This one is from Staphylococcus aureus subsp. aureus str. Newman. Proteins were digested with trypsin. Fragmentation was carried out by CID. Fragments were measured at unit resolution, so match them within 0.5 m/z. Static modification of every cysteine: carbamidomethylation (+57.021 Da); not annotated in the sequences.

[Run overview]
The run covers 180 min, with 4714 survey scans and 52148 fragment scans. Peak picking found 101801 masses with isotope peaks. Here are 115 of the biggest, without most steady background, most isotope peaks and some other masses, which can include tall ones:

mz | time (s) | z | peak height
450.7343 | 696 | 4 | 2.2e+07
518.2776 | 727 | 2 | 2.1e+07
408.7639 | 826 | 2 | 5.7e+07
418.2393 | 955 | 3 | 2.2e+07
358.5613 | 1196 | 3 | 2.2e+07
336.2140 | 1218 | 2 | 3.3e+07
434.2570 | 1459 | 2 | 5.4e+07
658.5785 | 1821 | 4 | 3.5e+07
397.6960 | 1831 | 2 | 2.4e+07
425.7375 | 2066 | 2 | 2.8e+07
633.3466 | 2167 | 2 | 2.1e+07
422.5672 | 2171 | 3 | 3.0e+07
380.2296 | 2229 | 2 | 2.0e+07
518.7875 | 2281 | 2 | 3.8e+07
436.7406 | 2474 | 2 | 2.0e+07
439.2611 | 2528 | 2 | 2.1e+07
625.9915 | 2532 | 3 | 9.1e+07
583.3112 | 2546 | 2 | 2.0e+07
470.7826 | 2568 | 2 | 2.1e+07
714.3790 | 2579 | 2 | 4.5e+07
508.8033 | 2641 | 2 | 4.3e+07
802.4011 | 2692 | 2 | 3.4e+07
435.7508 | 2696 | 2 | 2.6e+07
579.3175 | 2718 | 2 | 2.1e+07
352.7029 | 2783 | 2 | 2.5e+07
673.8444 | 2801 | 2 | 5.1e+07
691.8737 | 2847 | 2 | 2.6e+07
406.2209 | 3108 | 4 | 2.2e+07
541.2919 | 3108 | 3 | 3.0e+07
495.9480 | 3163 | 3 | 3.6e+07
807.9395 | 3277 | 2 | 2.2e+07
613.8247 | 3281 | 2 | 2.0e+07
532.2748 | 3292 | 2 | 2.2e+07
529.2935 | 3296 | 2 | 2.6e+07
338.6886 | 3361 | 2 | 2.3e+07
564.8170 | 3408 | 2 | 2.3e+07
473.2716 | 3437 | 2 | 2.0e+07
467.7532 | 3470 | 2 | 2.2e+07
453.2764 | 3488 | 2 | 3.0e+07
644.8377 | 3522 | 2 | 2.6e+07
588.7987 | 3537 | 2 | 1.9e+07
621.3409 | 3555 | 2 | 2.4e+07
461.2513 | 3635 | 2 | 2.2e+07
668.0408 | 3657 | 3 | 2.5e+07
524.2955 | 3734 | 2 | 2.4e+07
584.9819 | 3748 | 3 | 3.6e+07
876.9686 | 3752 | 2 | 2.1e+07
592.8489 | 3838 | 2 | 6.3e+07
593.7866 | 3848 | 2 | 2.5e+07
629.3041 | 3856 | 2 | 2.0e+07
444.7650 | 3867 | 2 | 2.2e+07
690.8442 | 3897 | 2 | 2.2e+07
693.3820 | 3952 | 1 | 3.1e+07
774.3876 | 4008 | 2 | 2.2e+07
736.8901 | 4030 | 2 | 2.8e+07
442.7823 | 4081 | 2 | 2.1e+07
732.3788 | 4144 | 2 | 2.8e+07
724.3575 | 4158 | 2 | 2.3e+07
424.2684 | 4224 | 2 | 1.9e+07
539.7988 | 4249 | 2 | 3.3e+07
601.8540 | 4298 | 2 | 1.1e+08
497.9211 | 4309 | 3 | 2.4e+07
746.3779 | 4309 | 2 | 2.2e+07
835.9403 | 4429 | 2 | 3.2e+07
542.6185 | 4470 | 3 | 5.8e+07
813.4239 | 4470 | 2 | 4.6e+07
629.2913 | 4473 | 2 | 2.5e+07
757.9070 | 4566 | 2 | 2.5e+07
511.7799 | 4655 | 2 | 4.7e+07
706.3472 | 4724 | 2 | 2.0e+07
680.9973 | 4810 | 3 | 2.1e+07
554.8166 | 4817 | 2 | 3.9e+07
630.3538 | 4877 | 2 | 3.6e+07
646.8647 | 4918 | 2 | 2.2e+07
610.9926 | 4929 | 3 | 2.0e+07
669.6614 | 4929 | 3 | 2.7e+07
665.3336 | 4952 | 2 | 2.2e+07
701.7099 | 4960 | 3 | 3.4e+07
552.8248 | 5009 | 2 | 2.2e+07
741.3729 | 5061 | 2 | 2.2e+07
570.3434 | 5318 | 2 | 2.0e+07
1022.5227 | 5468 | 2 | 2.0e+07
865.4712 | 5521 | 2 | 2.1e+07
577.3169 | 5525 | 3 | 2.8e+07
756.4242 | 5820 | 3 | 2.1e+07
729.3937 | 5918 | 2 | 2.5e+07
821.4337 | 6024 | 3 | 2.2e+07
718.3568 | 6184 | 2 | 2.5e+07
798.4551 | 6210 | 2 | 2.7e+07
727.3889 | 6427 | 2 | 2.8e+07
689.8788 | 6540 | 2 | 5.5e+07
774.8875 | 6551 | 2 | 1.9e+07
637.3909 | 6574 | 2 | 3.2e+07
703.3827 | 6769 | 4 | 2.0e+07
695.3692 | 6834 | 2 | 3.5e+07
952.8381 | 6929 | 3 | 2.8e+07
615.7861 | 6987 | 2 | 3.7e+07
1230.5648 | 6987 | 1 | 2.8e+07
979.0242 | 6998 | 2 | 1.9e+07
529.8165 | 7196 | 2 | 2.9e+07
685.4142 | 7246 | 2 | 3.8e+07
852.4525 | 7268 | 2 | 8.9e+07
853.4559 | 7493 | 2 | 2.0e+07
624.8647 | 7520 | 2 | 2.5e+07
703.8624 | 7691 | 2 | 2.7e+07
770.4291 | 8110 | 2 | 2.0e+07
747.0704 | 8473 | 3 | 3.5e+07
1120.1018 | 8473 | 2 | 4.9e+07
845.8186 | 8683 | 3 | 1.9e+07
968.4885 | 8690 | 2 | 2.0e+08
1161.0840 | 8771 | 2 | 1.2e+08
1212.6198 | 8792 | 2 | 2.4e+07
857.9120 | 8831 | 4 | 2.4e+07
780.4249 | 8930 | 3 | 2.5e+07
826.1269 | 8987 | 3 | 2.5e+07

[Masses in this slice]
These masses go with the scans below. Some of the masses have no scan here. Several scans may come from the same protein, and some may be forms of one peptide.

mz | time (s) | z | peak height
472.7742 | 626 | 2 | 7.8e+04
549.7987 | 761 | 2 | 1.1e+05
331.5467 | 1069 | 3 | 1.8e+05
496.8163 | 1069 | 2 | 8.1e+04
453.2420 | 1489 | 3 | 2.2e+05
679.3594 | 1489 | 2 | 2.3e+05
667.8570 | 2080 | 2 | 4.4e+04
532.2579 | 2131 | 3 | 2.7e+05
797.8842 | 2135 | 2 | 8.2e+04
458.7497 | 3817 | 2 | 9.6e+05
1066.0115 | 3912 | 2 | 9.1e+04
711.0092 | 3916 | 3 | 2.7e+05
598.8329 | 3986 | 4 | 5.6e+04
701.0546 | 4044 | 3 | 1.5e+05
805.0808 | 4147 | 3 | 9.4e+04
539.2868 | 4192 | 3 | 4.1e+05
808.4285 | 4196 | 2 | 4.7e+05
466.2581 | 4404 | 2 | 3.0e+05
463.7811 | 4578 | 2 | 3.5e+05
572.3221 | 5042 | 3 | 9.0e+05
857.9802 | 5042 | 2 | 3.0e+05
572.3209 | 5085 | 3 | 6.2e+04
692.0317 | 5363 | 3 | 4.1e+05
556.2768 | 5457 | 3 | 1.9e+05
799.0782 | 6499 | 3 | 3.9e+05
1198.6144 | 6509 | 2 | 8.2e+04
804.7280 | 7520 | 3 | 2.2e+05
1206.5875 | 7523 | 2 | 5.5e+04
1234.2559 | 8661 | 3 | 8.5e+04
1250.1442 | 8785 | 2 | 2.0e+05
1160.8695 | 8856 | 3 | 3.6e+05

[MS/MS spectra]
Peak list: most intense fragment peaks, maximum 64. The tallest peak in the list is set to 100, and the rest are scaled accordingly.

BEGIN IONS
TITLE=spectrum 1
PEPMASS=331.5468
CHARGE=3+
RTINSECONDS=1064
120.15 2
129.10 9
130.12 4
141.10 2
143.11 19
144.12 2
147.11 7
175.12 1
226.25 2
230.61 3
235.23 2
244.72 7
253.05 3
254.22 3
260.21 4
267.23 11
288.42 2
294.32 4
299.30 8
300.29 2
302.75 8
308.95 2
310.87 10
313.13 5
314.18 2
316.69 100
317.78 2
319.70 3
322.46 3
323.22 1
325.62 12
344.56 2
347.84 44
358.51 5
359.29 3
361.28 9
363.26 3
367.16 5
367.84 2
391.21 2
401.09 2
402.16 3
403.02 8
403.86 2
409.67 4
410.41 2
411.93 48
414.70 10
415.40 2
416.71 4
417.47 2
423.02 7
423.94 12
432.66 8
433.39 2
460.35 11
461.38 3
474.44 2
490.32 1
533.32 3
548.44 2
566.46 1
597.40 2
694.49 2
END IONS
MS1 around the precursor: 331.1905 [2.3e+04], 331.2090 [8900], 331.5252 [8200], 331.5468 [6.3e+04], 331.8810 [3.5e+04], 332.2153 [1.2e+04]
Sequence: KYIRATIK - high
Fragment ions:
y_1 147.11
y_2 260.21
y_3 361.28
b_5^2 316.69
y_1-H2O 129.10
b_7-H2O^2 414.70
b_7^2 or y_7-H2O^2 423.94
precursor-H2O^3 325.62

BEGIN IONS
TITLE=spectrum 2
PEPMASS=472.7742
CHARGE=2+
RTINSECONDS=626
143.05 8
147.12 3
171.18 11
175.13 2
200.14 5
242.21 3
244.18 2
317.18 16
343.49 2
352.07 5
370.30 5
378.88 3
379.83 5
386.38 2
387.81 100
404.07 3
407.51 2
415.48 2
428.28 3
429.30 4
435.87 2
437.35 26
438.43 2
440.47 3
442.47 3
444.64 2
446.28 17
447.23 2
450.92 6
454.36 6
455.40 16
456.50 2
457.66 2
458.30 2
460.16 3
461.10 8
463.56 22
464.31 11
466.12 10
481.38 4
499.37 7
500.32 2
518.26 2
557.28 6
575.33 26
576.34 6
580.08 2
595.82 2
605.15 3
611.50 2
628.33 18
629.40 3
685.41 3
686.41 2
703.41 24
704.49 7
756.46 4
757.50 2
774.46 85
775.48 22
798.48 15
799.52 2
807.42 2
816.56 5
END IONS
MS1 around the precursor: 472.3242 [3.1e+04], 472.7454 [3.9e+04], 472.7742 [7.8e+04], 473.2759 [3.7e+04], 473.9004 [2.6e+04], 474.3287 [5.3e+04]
Sequence: AVAKEEGLK - high
Fragment ions:
y_1 147.12
y_3 317.18
y_4 446.28
y_5 575.33
y_6 703.41
y_7 774.46
y_7^2 387.81
y_8^2 437.35
b_2 171.18
b_4 370.30
b_5 499.37
b_6 628.33
b_8 798.48
y_4-NH3 429.30
y_5-H2O 557.28
y_7-H2O 756.46
b_5-H2O 481.38
a_2 143.05
precursor-H2O^2 463.56
y_4 isotope 447.23
b_5 isotope 500.32
y_5 isotope 576.34
b_6 isotope 629.40
y_6 isotope 704.49
y_7 isotope 775.48
b_8 isotope 799.52

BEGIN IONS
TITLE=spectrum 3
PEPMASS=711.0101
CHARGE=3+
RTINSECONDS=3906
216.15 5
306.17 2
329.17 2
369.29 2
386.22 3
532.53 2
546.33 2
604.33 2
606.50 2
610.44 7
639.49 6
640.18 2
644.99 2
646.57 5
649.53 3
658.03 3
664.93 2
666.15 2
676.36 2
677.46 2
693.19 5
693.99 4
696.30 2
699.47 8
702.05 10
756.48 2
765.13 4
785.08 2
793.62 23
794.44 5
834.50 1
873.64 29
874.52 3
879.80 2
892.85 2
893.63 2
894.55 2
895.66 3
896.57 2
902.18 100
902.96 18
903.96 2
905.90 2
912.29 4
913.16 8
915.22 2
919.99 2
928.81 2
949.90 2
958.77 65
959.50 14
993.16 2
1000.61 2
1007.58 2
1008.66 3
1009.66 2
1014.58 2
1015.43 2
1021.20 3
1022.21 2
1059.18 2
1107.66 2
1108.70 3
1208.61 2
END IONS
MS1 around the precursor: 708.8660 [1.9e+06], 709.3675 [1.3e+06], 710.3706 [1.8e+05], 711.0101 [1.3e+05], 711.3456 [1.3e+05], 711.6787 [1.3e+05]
Sequence: TNIGCGTITVNYDGENKFK - high
Fragment ions:
y_11^2 658.03
y_13^2 765.13
y_14^2 793.62
y_15^2 873.64
y_16^2 902.18
y_17^2 958.77
b_2 216.15
b_4 386.22
b_5 546.33
b_18^2 993.16

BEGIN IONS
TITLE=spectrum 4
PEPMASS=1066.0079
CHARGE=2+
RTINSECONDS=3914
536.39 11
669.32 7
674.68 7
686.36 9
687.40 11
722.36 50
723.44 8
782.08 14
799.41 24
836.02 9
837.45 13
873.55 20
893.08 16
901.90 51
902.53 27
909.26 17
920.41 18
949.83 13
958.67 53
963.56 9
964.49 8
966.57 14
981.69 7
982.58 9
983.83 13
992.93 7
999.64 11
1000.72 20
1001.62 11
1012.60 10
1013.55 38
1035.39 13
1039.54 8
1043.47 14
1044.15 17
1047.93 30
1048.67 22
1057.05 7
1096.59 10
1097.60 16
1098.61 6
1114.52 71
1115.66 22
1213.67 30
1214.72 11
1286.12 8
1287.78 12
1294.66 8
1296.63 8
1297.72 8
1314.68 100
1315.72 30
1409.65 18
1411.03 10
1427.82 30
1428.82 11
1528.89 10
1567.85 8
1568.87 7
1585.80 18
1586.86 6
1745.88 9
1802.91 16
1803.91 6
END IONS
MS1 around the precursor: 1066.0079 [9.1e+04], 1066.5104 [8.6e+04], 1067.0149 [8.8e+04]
The same neutral mass as scan 3, at another charge and at about the same time. Recurring here: scan 3's b_18^2, y_15^2, y_16^2 and y_17^2.
Sequence: TNIGCGTITVNYDGENKFK - high
Fragment ions:
y_4 536.39
y_6 722.36
y_7 837.45
y_9 1114.52
y_10 1213.67
y_11 1314.68
y_12 1427.82
y_13 1528.89
y_14 1585.80
y_15 1745.88
y_15^2 873.55
y_16 1802.91
y_16^2 901.90
y_17^2 958.67
b_12 1294.66
b_13 1409.65
b_18^2 992.93
y_8-H2O 982.58
y_9-H2O 1096.59
y_9-NH3 1097.60
y_11-H2O 1296.63
y_14-H2O 1567.85
y_16-H2O^2 893.08
b_7-H2O 686.36
b_7-NH3 687.40
b_8-H2O 799.41
precursor-H2O^2 1057.05
y_6 isotope 723.44
y_9-NH3 isotope 1098.61
y_9 isotope 1115.66
y_10 isotope 1214.72
y_11 isotope 1315.72
y_12 isotope 1428.82
y_14 isotope 1586.86
y_16 isotope 1803.91

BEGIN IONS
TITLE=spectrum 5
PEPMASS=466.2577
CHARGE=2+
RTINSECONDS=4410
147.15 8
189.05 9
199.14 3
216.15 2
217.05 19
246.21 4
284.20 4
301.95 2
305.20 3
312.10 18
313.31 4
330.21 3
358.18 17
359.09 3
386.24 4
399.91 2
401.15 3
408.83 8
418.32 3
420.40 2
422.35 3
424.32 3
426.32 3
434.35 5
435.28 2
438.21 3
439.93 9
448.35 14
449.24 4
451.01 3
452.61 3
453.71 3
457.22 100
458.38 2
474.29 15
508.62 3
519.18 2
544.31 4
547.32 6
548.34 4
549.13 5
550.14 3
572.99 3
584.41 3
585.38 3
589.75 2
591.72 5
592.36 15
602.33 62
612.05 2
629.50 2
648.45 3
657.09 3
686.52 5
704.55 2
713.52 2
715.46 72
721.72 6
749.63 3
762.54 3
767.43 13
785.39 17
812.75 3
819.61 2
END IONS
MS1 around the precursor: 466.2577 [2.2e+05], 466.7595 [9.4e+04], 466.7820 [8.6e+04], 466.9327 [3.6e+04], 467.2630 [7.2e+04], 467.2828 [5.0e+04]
Sequence: DTLQDLVK - high
Fragment ions:
y_1 147.15
y_2 246.21
y_4 474.29
y_5 602.33
y_6 715.46
y_6^2 358.18
b_2 217.05
b_3 330.21
b_7 785.39
y_5-H2O 584.41
b_2-H2O 199.14
b_3-H2O 312.10
b_7-H2O 767.43
a_2 189.05
precursor-H2O^2 457.22

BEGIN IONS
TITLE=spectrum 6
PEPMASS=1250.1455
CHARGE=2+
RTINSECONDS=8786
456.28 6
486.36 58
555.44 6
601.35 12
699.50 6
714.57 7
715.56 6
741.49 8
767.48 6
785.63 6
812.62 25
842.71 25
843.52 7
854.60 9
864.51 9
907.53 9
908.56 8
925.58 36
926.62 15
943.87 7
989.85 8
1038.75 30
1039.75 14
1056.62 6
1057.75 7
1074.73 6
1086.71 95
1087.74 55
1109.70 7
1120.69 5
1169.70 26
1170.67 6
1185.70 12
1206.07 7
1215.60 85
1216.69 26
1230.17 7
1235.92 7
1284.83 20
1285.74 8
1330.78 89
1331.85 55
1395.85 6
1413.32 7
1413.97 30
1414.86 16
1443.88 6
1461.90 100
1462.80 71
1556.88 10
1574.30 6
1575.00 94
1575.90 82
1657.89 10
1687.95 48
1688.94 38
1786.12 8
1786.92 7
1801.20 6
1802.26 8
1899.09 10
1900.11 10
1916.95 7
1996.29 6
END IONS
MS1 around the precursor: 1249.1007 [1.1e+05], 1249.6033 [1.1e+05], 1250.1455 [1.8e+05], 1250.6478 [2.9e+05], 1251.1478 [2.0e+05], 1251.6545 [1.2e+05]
Sequence: ALAAEQDIILMDEPFGALDPITR - high
Fragment ions:
y_4 486.36
y_5 601.35
y_6 714.57
y_7 785.63
y_8 842.71
y_9 989.85
y_10 1086.71
y_11 1215.60
y_12 1330.78
y_13 1461.90
y_14 1575.00
y_15 1687.95
y_16 1801.20
b_5 456.28
b_7 699.50
b_8 812.62
b_9 925.58
b_10 1038.75
b_11 1169.70
b_12 1284.83
b_13 1413.97
b_15 1657.89
b_17 1786.12
b_18 1899.09
y_7-H2O 767.48
y_13-H2O 1443.88
y_14-H2O 1556.88
b_9-H2O 907.53
b_13-H2O 1395.85
y_8 isotope 843.52
b_9 isotope 926.62
b_10 isotope 1039.75
y_10 isotope 1087.74
b_11 isotope 1170.67
y_11 isotope 1216.69
b_12 isotope 1285.74
y_12 isotope 1331.85
b_13 isotope 1414.86
y_13 isotope 1462.80
y_14 isotope 1575.90
y_15 isotope 1688.94
y_16 isotope 1802.26
b_18 isotope 1900.11

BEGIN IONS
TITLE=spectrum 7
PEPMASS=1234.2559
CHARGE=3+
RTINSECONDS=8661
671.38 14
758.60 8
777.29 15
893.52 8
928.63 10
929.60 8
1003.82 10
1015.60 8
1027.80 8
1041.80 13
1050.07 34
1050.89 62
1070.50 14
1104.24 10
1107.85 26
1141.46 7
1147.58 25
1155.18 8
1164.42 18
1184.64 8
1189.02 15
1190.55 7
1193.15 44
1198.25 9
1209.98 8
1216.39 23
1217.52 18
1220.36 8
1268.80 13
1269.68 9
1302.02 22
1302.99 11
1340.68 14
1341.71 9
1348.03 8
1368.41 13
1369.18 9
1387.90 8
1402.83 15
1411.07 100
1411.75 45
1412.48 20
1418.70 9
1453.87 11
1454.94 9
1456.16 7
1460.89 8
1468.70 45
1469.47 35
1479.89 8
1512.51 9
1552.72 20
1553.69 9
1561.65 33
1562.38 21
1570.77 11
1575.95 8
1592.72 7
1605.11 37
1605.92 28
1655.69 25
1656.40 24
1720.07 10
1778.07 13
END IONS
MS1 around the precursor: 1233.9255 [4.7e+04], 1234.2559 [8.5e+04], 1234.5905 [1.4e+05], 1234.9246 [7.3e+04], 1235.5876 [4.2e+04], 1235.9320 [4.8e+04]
Sequence: FNETSWDSMFAGLDAGRFDVIAN[+0.9840]QVGINPDREK - medium; else FNETSWDSMFAGLDAGRFDVIANQ[+0.9840]VGINPDREK - very low; else FNETSWDSMFAGLDAGRFDVIANQVGIN[+0.9840]PDREK - very low
Fragment ions under the best match:
y_6 758.60
y_8 928.63
y_9 1027.80
y_19^2 1050.89
y_21^2 1164.42
y_22^2 1193.15
y_24^2 1302.02
y_26^2 1411.07
y_27^2 1468.70
y_28^2 1561.65
y_29^2 1605.11
y_31^3 1147.58
b_22^2 1216.39
b_32^2 1778.07
y_28^3 or y_19-H2O^2 1041.80
a_9 or y_29^3 1070.50
b_15-NH3 or y_30^2 1655.69

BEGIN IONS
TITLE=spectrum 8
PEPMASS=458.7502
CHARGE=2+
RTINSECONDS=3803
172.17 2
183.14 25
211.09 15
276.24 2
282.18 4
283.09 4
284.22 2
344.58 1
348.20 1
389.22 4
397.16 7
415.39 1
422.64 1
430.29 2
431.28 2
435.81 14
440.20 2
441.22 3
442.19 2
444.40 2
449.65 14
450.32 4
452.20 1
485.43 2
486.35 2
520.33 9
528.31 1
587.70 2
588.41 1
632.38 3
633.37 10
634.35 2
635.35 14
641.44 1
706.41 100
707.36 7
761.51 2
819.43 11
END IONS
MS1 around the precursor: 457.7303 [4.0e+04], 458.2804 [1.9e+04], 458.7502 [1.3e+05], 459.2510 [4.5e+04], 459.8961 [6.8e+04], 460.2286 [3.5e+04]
Sequence: MALDPITR - very low
Fragment ions:
y_2 276.24
y_3 389.22
precursor-H2O^2 449.65

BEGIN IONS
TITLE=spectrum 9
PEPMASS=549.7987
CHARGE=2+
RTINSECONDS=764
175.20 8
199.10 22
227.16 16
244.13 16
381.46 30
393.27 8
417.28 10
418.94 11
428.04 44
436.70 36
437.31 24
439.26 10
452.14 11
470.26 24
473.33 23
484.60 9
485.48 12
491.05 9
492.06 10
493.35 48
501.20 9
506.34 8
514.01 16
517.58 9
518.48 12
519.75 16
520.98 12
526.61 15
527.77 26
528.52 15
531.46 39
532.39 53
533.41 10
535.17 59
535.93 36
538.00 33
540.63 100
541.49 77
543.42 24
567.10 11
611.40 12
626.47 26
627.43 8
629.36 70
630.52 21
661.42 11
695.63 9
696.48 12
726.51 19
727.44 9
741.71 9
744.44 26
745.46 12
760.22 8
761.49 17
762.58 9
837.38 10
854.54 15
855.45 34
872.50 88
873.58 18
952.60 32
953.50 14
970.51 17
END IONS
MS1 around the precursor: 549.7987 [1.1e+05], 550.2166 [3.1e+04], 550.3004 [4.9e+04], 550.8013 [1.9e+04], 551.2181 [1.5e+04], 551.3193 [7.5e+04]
Sequence: LIQDRPNDK - high
Fragment ions:
y_4 473.33
y_5 629.36
y_6 744.44
y_7 872.50
y_7^2 436.70
y_8^2 493.35
b_2 227.16
b_4 470.26
b_5 626.47
b_8 952.60
y_5-H2O 611.40
precursor-H2O^2 540.63
b_5 isotope 627.43
y_5 isotope 630.52
y_6 isotope 745.46
y_7 isotope 873.58
b_8 isotope 953.50

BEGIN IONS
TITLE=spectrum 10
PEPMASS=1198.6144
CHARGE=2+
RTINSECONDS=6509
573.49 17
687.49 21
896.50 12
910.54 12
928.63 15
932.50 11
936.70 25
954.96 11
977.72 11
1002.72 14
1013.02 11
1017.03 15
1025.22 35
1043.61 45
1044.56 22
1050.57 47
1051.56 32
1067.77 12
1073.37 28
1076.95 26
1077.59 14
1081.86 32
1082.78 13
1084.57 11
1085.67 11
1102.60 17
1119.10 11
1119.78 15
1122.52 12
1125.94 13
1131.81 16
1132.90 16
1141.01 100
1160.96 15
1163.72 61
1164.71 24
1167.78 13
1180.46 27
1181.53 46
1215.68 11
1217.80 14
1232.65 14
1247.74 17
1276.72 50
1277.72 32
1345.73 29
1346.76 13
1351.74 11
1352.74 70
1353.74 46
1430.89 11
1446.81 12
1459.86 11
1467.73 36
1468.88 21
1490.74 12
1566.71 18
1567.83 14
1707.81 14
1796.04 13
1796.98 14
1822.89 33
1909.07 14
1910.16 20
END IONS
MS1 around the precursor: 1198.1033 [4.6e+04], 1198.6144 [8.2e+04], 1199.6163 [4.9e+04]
Sequence: DKGADITKVDGFNQSMDLLLSK with an M+1 precursor - high
Fragment ions:
y_5 573.49
y_12 1352.74
y_13 1467.73
y_14 1566.71
y_16 1796.04
y_17 1909.07
y_17^2 954.96
y_21^2 1141.01
b_9 928.63
b_10 1043.61
b_12 1247.74
b_16 1707.81
b_17 1822.89
b_19^2 1025.22
b_20^2 1081.86
y_20-H2O^2 1067.77
b_9-H2O 910.54
b_10 isotope 1044.56
y_12 isotope 1353.74
y_13 isotope 1468.88
y_14 isotope 1567.83
y_16 isotope 1796.98
y_17 isotope 1910.16

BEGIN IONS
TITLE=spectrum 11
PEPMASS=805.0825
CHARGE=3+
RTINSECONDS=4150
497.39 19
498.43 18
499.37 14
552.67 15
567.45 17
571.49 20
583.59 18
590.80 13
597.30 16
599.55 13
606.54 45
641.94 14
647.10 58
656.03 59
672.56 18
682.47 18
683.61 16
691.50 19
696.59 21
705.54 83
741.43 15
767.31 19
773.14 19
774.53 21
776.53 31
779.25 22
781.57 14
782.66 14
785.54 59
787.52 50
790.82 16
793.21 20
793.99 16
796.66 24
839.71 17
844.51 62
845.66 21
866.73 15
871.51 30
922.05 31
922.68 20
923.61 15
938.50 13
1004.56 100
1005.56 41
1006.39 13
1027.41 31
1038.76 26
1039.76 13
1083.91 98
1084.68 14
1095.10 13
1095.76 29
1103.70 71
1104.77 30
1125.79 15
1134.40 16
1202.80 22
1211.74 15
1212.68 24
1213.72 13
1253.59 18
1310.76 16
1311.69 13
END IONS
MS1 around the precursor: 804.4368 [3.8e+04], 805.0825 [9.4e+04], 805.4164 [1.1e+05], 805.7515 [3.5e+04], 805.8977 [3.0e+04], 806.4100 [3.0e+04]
Sequence: SHLEDKEGTTIVVCGDTPLITK - high
Fragment ions:
y_5 571.49
y_6 672.56
y_7 787.52
y_8 844.51
y_9 1004.56
y_10 1103.70
y_11 1202.80
y_19^2 1038.76
y_20^2 1095.10
b_11 1211.74
b_11^2 606.54
b_12 1310.76
b_12^2 656.03
b_13^2 705.54
b_14^2 785.54
b_16^2 871.51
b_17^2 922.05
b_19^2 1027.41
b_20^2 1083.91
b_21^2 1134.40
b_11-H2O^2 597.30
b_13-H2O^2 696.59
b_14-H2O^2 or y_21^3 776.53
y_8 isotope 845.66
y_9 isotope 1005.56
y_10 isotope 1104.77
b_12 isotope 1311.69

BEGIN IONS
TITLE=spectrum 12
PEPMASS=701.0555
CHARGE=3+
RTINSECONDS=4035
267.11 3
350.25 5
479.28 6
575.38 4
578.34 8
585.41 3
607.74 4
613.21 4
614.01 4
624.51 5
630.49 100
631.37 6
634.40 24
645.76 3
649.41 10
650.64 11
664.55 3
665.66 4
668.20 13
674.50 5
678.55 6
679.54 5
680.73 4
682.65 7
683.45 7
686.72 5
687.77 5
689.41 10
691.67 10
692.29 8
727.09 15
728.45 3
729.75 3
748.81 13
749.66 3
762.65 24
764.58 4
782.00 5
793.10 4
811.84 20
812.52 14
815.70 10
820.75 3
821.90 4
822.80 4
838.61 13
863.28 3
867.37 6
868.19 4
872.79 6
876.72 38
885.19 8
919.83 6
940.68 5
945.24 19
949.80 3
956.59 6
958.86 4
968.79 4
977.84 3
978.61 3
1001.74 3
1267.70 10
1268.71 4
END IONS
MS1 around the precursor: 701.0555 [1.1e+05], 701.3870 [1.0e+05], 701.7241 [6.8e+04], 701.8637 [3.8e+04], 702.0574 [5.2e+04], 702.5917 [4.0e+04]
Sequence: VLHEVAGKPMVEHVLESVK - high
Fragment ions:
y_5 575.38
y_6 674.50
y_8 940.68
y_11 1267.70
y_11^2 634.40
y_13^2 727.09
y_14^2 762.65
y_16^2 876.72
y_17^2 945.24
y_17^3 630.49
y_18^2 1001.74
y_18^3 668.20
b_3 350.25
b_4 479.28
b_5 578.34
b_6 649.41
b_16^2 885.19
y_12-H2O^2 or b_7-NH3 689.41
y_11 isotope 1268.71

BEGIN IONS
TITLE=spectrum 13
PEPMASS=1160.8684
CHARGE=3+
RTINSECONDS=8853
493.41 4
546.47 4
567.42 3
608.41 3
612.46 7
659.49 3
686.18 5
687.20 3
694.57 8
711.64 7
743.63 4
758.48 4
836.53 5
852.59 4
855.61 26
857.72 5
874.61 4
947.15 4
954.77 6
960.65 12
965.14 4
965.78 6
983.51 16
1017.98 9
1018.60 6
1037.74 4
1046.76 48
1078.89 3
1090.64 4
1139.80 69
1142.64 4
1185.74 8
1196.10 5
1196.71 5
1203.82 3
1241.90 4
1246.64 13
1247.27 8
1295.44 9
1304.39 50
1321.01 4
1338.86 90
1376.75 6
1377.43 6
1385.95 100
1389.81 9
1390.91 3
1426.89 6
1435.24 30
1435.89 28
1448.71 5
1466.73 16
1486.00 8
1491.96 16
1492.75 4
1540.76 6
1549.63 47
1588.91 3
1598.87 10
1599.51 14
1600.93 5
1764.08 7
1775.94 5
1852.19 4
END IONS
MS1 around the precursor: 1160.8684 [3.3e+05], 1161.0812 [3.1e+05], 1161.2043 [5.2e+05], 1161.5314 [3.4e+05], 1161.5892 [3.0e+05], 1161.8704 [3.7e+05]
Sequence: ANVVDIVYDTIWGDSEDTVQTEHVGEDTASSK - high
Fragment ions:
y_5 493.41
y_6 608.41
y_15 1588.91
y_16^2 852.59
y_18^2 960.65
y_19^2 1017.98
y_20^2 1046.76
y_21^2 1139.80
y_22^2 1196.10
y_23^2 1246.64
y_24^2 1304.39
y_25^2 1385.95
y_26^2 1435.24
y_27^2 1491.96
y_28^2 1549.63
y_29^2 1598.87
b_6 612.46
b_7 711.64
b_8 874.61
b_10 1090.64
b_11 1203.82
b_12 1389.81
b_17^2 947.15
y_11-NH3 1142.64
y_25-H2O^2 1376.75
b_7-NH3 694.57
b_11-H2O 1185.74
b_12 isotope 1390.91

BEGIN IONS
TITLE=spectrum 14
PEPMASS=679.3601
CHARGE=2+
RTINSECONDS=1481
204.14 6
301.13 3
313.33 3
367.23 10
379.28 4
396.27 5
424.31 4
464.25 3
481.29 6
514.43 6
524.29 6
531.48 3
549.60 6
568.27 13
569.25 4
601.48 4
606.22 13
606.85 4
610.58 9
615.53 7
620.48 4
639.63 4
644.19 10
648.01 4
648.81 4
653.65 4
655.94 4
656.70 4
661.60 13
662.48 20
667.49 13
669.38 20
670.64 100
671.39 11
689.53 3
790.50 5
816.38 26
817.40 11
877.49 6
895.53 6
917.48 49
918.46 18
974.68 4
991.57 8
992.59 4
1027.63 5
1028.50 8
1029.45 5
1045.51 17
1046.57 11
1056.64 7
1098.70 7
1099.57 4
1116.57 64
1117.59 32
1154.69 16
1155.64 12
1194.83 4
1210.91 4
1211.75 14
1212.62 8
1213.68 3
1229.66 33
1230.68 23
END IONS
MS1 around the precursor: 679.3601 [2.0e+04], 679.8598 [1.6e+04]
Sequence: KLAQTFTSNYGK - high
Fragment ions:
y_2 204.14
y_3 367.23
y_4 481.29
y_5 568.27
y_6 669.38
y_7 816.38
y_8 917.48
y_9 1045.51
y_10 1116.57
y_11 1229.66
y_11^2 615.53
b_3 313.33
b_6 689.53
b_7 790.50
b_8 877.49
b_9 991.57
b_10 1154.69
b_11 1211.75
y_4-NH3 464.25
y_9-NH3 1028.50
b_4-NH3 424.31
b_5-H2O 524.29
b_6-H2O 671.39
b_9-NH3 974.68
precursor-H2O^2 670.64
y_5 isotope 569.25
y_7 isotope 817.40
y_8 isotope 918.46
b_9 isotope 992.59
y_9-NH3 isotope 1029.45
y_9 isotope 1046.57
y_10 isotope 1117.59
b_10 isotope 1155.64
y_11 isotope 1230.68

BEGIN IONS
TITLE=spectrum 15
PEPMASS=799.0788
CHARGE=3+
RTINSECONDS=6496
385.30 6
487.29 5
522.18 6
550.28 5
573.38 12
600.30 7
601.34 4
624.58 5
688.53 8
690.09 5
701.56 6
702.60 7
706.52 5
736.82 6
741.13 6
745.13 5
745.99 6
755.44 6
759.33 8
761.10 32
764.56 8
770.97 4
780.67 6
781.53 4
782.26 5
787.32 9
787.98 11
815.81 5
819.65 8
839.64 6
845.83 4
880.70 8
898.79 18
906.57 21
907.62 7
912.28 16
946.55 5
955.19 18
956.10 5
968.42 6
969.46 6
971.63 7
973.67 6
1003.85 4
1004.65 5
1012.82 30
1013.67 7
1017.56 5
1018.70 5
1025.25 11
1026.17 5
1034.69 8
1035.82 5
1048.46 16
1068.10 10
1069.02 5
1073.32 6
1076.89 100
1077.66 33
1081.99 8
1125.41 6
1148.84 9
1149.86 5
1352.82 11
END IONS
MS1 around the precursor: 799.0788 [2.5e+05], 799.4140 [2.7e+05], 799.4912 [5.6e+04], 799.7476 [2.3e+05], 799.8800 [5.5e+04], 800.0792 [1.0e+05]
Sequence: DKGADITKVDGFNQSMDLLLSK - high
Fragment ions:
y_5 573.38
y_6 688.53
y_7 819.65
y_8 906.57
y_9 1034.69
y_10 1148.84
y_12 1352.82
y_16^2 898.79
y_17^2 955.19
y_18^2 1012.82
y_19^2 1048.46
y_20^2 1076.89
y_21^3 761.10
b_5 487.29
b_6 600.30
b_7 701.56
b_12^2 624.58
b_17^2 912.28
b_19^2 1025.25
b_21^2 1125.41
y_8 isotope 907.62
y_9 isotope 1035.82
y_10 isotope 1149.86

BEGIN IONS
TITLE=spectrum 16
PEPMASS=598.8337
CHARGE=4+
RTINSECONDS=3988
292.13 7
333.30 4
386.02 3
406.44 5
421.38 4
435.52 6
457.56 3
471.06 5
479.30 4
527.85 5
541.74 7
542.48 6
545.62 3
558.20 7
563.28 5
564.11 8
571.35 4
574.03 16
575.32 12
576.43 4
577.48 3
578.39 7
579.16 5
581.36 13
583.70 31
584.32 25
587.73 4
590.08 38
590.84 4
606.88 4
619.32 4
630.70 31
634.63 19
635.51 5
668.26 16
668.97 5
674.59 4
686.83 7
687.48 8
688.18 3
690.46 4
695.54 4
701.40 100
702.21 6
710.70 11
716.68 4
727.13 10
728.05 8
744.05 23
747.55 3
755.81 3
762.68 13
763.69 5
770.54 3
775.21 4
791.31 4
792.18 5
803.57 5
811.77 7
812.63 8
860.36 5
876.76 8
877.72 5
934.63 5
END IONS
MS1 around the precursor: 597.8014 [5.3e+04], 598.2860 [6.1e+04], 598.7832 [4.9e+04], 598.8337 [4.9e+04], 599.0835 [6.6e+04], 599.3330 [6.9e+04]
Compared with scan 12, the neutral mass is about 291.16 Da heavier. The peaks in common include that scan's y_5, y_11^2, y_14^2, y_16^2 and y_17^3. Shifted by that mass: scan 12's b_4 to 770.54 (b_6 here).
Sequence: YKVLHEVAGKPMVEHVLESVK - high
Fragment ions:
y_3 333.30
y_5 575.32
y_11^2 634.63
y_14^2 762.68
y_16^2 876.76
y_17^3 630.70
y_19^3 701.40
b_2 292.13
b_6 770.54
b_15^3 574.03
y_18^3 or b_12-H2O^2 668.26
y_13^2 or b_13^2 727.13
y_5 isotope 576.43

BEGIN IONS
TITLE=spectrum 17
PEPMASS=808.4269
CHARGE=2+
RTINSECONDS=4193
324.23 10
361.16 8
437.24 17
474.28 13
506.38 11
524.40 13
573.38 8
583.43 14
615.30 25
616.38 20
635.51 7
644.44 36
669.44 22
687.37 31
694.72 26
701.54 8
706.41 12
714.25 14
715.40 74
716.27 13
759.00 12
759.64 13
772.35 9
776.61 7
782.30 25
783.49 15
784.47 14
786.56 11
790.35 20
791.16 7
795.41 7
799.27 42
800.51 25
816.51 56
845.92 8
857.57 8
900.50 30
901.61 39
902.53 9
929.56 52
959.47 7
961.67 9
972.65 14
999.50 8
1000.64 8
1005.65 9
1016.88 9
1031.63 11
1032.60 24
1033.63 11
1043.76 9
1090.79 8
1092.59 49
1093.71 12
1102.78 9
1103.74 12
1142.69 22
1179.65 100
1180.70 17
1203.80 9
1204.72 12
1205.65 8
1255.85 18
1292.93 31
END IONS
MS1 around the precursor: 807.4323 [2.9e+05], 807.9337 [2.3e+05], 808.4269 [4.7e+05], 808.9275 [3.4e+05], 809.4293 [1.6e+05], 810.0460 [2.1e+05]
Sequence: VSHLSYIGDAVIGER - high
Fragment ions:
y_3 361.16
y_4 474.28
y_5 573.38
y_6 644.44
y_8 816.51
y_9 929.56
y_10 1092.59
y_11 1179.65
y_12 1292.93
y_13^2 715.40
y_14^2 759.00
b_3 324.23
b_4 437.24
b_5 524.40
b_6 687.37
b_8 857.57
b_9 972.65
b_11 1142.69
b_12 1255.85
b_5-H2O 506.38
b_6-H2O 669.44
precursor-H2O^2 799.27
y_10 isotope 1093.71
y_11 isotope 1180.70

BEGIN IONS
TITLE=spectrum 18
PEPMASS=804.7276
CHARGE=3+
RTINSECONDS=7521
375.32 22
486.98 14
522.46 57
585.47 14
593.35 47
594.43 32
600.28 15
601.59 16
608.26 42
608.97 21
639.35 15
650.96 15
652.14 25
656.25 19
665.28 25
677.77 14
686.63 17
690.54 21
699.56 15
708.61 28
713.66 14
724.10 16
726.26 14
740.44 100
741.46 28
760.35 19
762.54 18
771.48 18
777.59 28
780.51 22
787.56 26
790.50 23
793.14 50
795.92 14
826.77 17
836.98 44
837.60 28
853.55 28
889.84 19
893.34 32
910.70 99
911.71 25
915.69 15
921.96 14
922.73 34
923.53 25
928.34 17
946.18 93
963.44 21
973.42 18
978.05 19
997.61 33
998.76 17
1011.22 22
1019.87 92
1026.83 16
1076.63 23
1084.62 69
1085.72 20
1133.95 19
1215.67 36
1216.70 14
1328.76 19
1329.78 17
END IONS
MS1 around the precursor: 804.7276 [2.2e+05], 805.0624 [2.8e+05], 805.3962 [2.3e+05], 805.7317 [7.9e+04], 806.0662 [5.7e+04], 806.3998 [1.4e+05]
Sequence: DATQAEKDINEISSGIFAFNNK - high
Fragment ions:
y_3 375.32
y_4 522.46
y_5 593.35
y_6 740.44
y_7 853.55
y_9 997.61
y_10 1084.62
y_14^2 777.59
y_17^2 963.44
b_9^2 486.98
b_11 1215.67
b_11^2 608.26
b_12 1328.76
b_13^2 708.61
b_15^2 780.51
b_16^2 836.98
b_18^2 946.18
b_19^2 1019.87
b_20^2 1076.63
b_21^2 1133.95
b_13-H2O^2 699.56
b_15-H2O^2 771.48
b_17^2 or y_8 910.70
y_6 isotope 741.46
y_9 isotope 998.76
y_10 isotope 1085.72
b_11 isotope 1216.70
b_12 isotope 1329.78

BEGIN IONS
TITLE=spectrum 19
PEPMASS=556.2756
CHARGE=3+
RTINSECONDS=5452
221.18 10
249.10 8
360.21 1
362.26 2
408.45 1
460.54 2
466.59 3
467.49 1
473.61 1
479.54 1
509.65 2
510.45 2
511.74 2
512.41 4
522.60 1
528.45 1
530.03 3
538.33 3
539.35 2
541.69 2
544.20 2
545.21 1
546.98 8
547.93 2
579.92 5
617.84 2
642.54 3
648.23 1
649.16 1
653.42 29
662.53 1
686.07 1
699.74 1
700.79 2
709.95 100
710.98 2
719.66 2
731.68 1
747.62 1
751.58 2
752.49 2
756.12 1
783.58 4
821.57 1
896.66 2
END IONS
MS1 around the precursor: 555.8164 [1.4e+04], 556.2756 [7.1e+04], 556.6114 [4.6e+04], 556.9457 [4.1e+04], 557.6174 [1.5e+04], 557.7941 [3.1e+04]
Sequence: TFIFVTHDMDEAIK - high
Fragment ions:
y_4 460.54
y_10^2 579.92
y_11^2 653.42
y_12^2 709.95
y_13^2 783.58
b_2 249.10
b_3 362.26
b_4 509.65
b_9^2 546.98
a_2 221.18

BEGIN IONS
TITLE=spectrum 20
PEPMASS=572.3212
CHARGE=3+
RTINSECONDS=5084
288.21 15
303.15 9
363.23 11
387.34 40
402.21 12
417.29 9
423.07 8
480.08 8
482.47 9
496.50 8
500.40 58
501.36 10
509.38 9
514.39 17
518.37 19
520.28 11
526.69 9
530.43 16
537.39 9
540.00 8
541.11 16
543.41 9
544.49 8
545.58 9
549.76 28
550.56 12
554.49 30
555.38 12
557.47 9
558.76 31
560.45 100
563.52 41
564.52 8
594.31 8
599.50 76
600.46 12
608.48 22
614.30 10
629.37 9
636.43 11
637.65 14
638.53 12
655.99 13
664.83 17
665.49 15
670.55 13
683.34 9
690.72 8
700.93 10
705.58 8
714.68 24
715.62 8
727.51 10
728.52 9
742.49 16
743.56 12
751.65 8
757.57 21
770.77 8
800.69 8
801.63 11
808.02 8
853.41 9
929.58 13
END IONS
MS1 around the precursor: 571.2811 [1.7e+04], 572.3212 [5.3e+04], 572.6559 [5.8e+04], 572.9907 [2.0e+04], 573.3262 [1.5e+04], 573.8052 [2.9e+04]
Sequence: FSKPYTFSSAVLVIR - high
Fragment ions:
y_2 288.21
y_3 387.34
y_4 500.40
y_5 599.50
y_6 670.55
y_7 757.57
y_8^2 423.07
y_9^2 496.50
b_3 363.23
b_8^2 480.08
b_10^2 558.76
b_11^2 608.48
b_12^2 664.83
b_13^2 714.68
b_13-H2O^2 705.58
y_4 isotope 501.36
y_5 isotope 600.46

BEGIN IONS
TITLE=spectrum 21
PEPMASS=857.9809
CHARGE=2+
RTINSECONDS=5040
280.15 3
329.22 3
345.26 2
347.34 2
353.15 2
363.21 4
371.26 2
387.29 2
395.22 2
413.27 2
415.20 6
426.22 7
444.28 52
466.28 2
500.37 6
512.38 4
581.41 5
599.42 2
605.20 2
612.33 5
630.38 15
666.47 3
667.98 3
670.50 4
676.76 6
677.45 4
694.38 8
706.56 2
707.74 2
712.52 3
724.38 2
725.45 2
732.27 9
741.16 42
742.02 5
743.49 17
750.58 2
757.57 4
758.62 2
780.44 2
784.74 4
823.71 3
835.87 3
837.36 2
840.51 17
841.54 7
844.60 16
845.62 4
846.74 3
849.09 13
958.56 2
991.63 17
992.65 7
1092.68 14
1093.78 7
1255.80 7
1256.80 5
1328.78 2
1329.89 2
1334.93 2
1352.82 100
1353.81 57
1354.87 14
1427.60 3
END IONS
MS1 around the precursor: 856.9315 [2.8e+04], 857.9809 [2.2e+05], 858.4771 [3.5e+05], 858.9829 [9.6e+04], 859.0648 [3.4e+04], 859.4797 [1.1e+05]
The same neutral mass as scan 20, in a different charge state. The peaks in common include that scan's b_3, y_3, y_4, y_5, y_6 and y_7.
Sequence: FSKPYTFSSAVLVIR - high
Fragment ions:
y_3 387.29
y_4 500.37
y_5 599.42
y_6 670.50
y_7 757.57
y_8 844.60
y_9 991.63
y_10 1092.68
y_11 1255.80
y_12 1352.82
y_13^2 741.16
b_3 363.21
b_6 724.38
b_8 958.56
b_12 1328.78
y_5-H2O 581.41
b_3-H2O 345.26
precursor-H2O^2 849.09
y_7 isotope 758.62
y_8 isotope 845.62
y_9 isotope 992.65
y_10 isotope 1093.78
y_11 isotope 1256.80
b_12 isotope 1329.89
y_12 isotope 1353.81

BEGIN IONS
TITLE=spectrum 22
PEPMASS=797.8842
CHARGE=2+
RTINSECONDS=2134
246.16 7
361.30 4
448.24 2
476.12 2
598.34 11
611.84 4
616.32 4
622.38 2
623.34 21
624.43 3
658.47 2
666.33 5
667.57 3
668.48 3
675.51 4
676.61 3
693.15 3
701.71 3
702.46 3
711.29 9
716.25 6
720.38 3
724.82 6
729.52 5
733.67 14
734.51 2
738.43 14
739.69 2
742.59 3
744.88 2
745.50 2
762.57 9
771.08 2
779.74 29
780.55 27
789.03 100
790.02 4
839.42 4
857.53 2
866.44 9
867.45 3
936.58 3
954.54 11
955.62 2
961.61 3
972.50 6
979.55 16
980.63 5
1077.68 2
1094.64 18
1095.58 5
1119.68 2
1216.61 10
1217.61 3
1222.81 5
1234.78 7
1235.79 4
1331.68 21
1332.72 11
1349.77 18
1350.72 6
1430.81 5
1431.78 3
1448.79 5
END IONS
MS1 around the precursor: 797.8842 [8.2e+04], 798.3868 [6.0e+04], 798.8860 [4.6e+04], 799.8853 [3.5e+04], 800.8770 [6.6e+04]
Sequence: ENEKDIKDFDDVK - high
Fragment ions:
y_2 246.16
y_3 361.30
y_5 623.34
y_6 738.43
y_7 866.44
y_8 979.55
y_9 1094.64
y_10 1222.81
y_12^2 733.67
b_5 616.32
b_6 729.52
b_7 857.53
b_8 972.50
b_9 1119.68
b_10 1234.78
b_11 1349.77
y_6-H2O 720.38
y_8-H2O 961.61
y_9-NH3 1077.68
b_5-H2O 598.34
b_6-H2O 711.29
b_7-H2O 839.42
b_8-H2O 954.54
b_10-H2O 1216.61
b_11-H2O 1331.68
b_12-H2O 1430.81
precursor-H2O^2 789.03
y_5 isotope 624.43
y_7 isotope 867.45
y_8 isotope 980.63
y_9 isotope 1095.58
b_10 isotope 1235.79
b_11 isotope 1350.72

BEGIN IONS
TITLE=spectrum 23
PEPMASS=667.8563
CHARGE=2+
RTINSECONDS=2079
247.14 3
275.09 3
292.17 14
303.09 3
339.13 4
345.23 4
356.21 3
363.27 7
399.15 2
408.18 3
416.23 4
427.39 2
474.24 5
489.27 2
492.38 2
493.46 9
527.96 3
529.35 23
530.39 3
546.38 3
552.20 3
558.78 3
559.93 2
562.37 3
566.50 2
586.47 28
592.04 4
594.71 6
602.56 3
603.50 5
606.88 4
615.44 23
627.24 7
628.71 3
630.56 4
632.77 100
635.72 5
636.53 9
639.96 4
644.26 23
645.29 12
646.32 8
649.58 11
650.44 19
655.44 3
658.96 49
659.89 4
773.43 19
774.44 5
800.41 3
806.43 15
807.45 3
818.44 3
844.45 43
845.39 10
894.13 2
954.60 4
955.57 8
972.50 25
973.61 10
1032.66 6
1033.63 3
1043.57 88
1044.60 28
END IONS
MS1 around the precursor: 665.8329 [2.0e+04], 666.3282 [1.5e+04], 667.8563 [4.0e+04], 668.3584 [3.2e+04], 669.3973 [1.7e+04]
Sequence: YKAQAEDLIQR - high
Fragment ions:
y_2 303.09
y_3 416.23
y_4 529.35
y_5 644.26
y_6 773.43
y_7 844.45
y_8 972.50
y_9 1043.57
y_10^2 586.47
b_2 292.17
b_3 363.27
b_5 562.37
b_7 806.43
b_9 1032.66
y_8-H2O 954.60
y_8-NH3 955.57
b_2-NH3 275.09
b_3-H2O 345.23
b_4-NH3 474.24
precursor-H2O^2 658.96
y_4 isotope 530.39
y_5 isotope 645.29
y_6 isotope 774.44
b_7 isotope 807.45
y_7 isotope 845.39
y_8 isotope 973.61
b_9 isotope 1033.63
y_9 isotope 1044.60

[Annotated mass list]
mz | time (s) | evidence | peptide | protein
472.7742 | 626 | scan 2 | AVAKEEGLK | Amino acid ABC transporter, amino acid-binding protein (A0A0H3KAB2)
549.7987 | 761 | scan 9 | LIQDRPNDK | opuCA
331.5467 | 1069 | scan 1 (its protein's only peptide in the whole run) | KYIRATIK | AEC family transporter (A0A6A9GNR7) (rests on one peptide)
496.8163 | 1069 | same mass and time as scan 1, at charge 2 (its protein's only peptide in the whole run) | KYIRATIK | AEC family transporter (A0A6A9GNR7) (rests on one peptide)
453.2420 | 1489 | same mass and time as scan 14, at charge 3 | KLAQTFTSNYGK | Amino acid ABC transporter, amino acid-binding protein (A0A0H3KAB2)
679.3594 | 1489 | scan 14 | KLAQTFTSNYGK | Amino acid ABC transporter, amino acid-binding protein (A0A0H3KAB2)
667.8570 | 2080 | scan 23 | YKAQAEDLIQR | pckA
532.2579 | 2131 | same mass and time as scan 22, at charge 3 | ENEKDIKDFDDVK | Amino acid ABC transporter, amino acid-binding protein (A0A0H3KAB2)
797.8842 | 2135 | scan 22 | ENEKDIKDFDDVK | Amino acid ABC transporter, amino acid-binding protein (A0A0H3KAB2)
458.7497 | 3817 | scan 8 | MALDPITR (only a guess) | a variant or close relative of opuCA, if the peptide is right
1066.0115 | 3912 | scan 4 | TNIGCGTITVNYDGENKFK | glmU
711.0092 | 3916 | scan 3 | TNIGCGTITVNYDGENKFK | glmU
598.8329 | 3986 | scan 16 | YKVLHEVAGKPMVEHVLESVK | glmU
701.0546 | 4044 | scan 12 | VLHEVAGKPMVEHVLESVK | glmU
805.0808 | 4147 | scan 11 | SHLEDKEGTTIVVCGDTPLITK | glmU
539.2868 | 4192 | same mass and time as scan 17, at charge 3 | VSHLSYIGDAVIGER | glmU
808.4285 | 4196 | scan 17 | VSHLSYIGDAVIGER | glmU
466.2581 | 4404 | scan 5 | DTLQDLVK | opuCA
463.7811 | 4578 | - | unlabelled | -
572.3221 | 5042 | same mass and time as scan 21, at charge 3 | FSKPYTFSSAVLVIR | Amino acid ABC transporter, amino acid-binding protein (A0A0H3KAB2)
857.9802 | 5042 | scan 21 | FSKPYTFSSAVLVIR | Amino acid ABC transporter, amino acid-binding protein (A0A0H3KAB2)
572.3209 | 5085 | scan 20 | FSKPYTFSSAVLVIR | Amino acid ABC transporter, amino acid-binding protein (A0A0H3KAB2)
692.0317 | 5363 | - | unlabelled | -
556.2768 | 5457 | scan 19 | TFIFVTHDMDEAIK | opuCA
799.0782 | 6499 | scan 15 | DKGADITKVDGFNQSMDLLLSK | Amino acid ABC transporter, amino acid-binding protein (A0A0H3KAB2)
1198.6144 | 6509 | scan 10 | DKGADITKVDGFNQSMDLLLSK with an M+1 precursor | Amino acid ABC transporter, amino acid-binding protein (A0A0H3KAB2)
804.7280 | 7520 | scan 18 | DATQAEKDINEISSGIFAFNNK | glmU
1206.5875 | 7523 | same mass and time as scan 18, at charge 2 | DATQAEKDINEISSGIFAFNNK | glmU
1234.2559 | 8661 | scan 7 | FNETSWDSMFAGLDAGRFDVIAN[+0.9840]QVGINPDREK (uncertain) | Amino acid ABC transporter, amino acid-binding protein (A0A0H3KAB2)
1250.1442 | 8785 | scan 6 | ALAAEQDIILMDEPFGALDPITR | opuCA
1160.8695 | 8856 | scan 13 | ANVVDIVYDTIWGDSEDTVQTEHVGEDTASSK | opuCA

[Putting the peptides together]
- Scans 2, 7, 10, 14, 15, 20, 21 and 22: 6 peptides of Amino acid ABC transporter, amino acid-binding protein (NWMN_2313, A0A0H3KAB2). These scans cover residues 65-73, 76-108, 112-139, 142-153 and 157-178 of its 259 residues.
- Scans 3, 4, 11, 12, 16, 17 and 18: 6 peptides of Bifunctional protein GlmU (glmU, Q99WA4). These scans cover residues 21-41, 87-108, 157-178 and 360-393 of its 450 residues.
- Scans 5, 6, 9, 13 and 19: 5 peptides of Quaternary amine transport ATP-binding protein (opuCA, A0A0H3KAE1). These scans cover residues 149-179, 188-201, 241-249 and 358-389 of its 408 residues. Scan 8 may belong here too.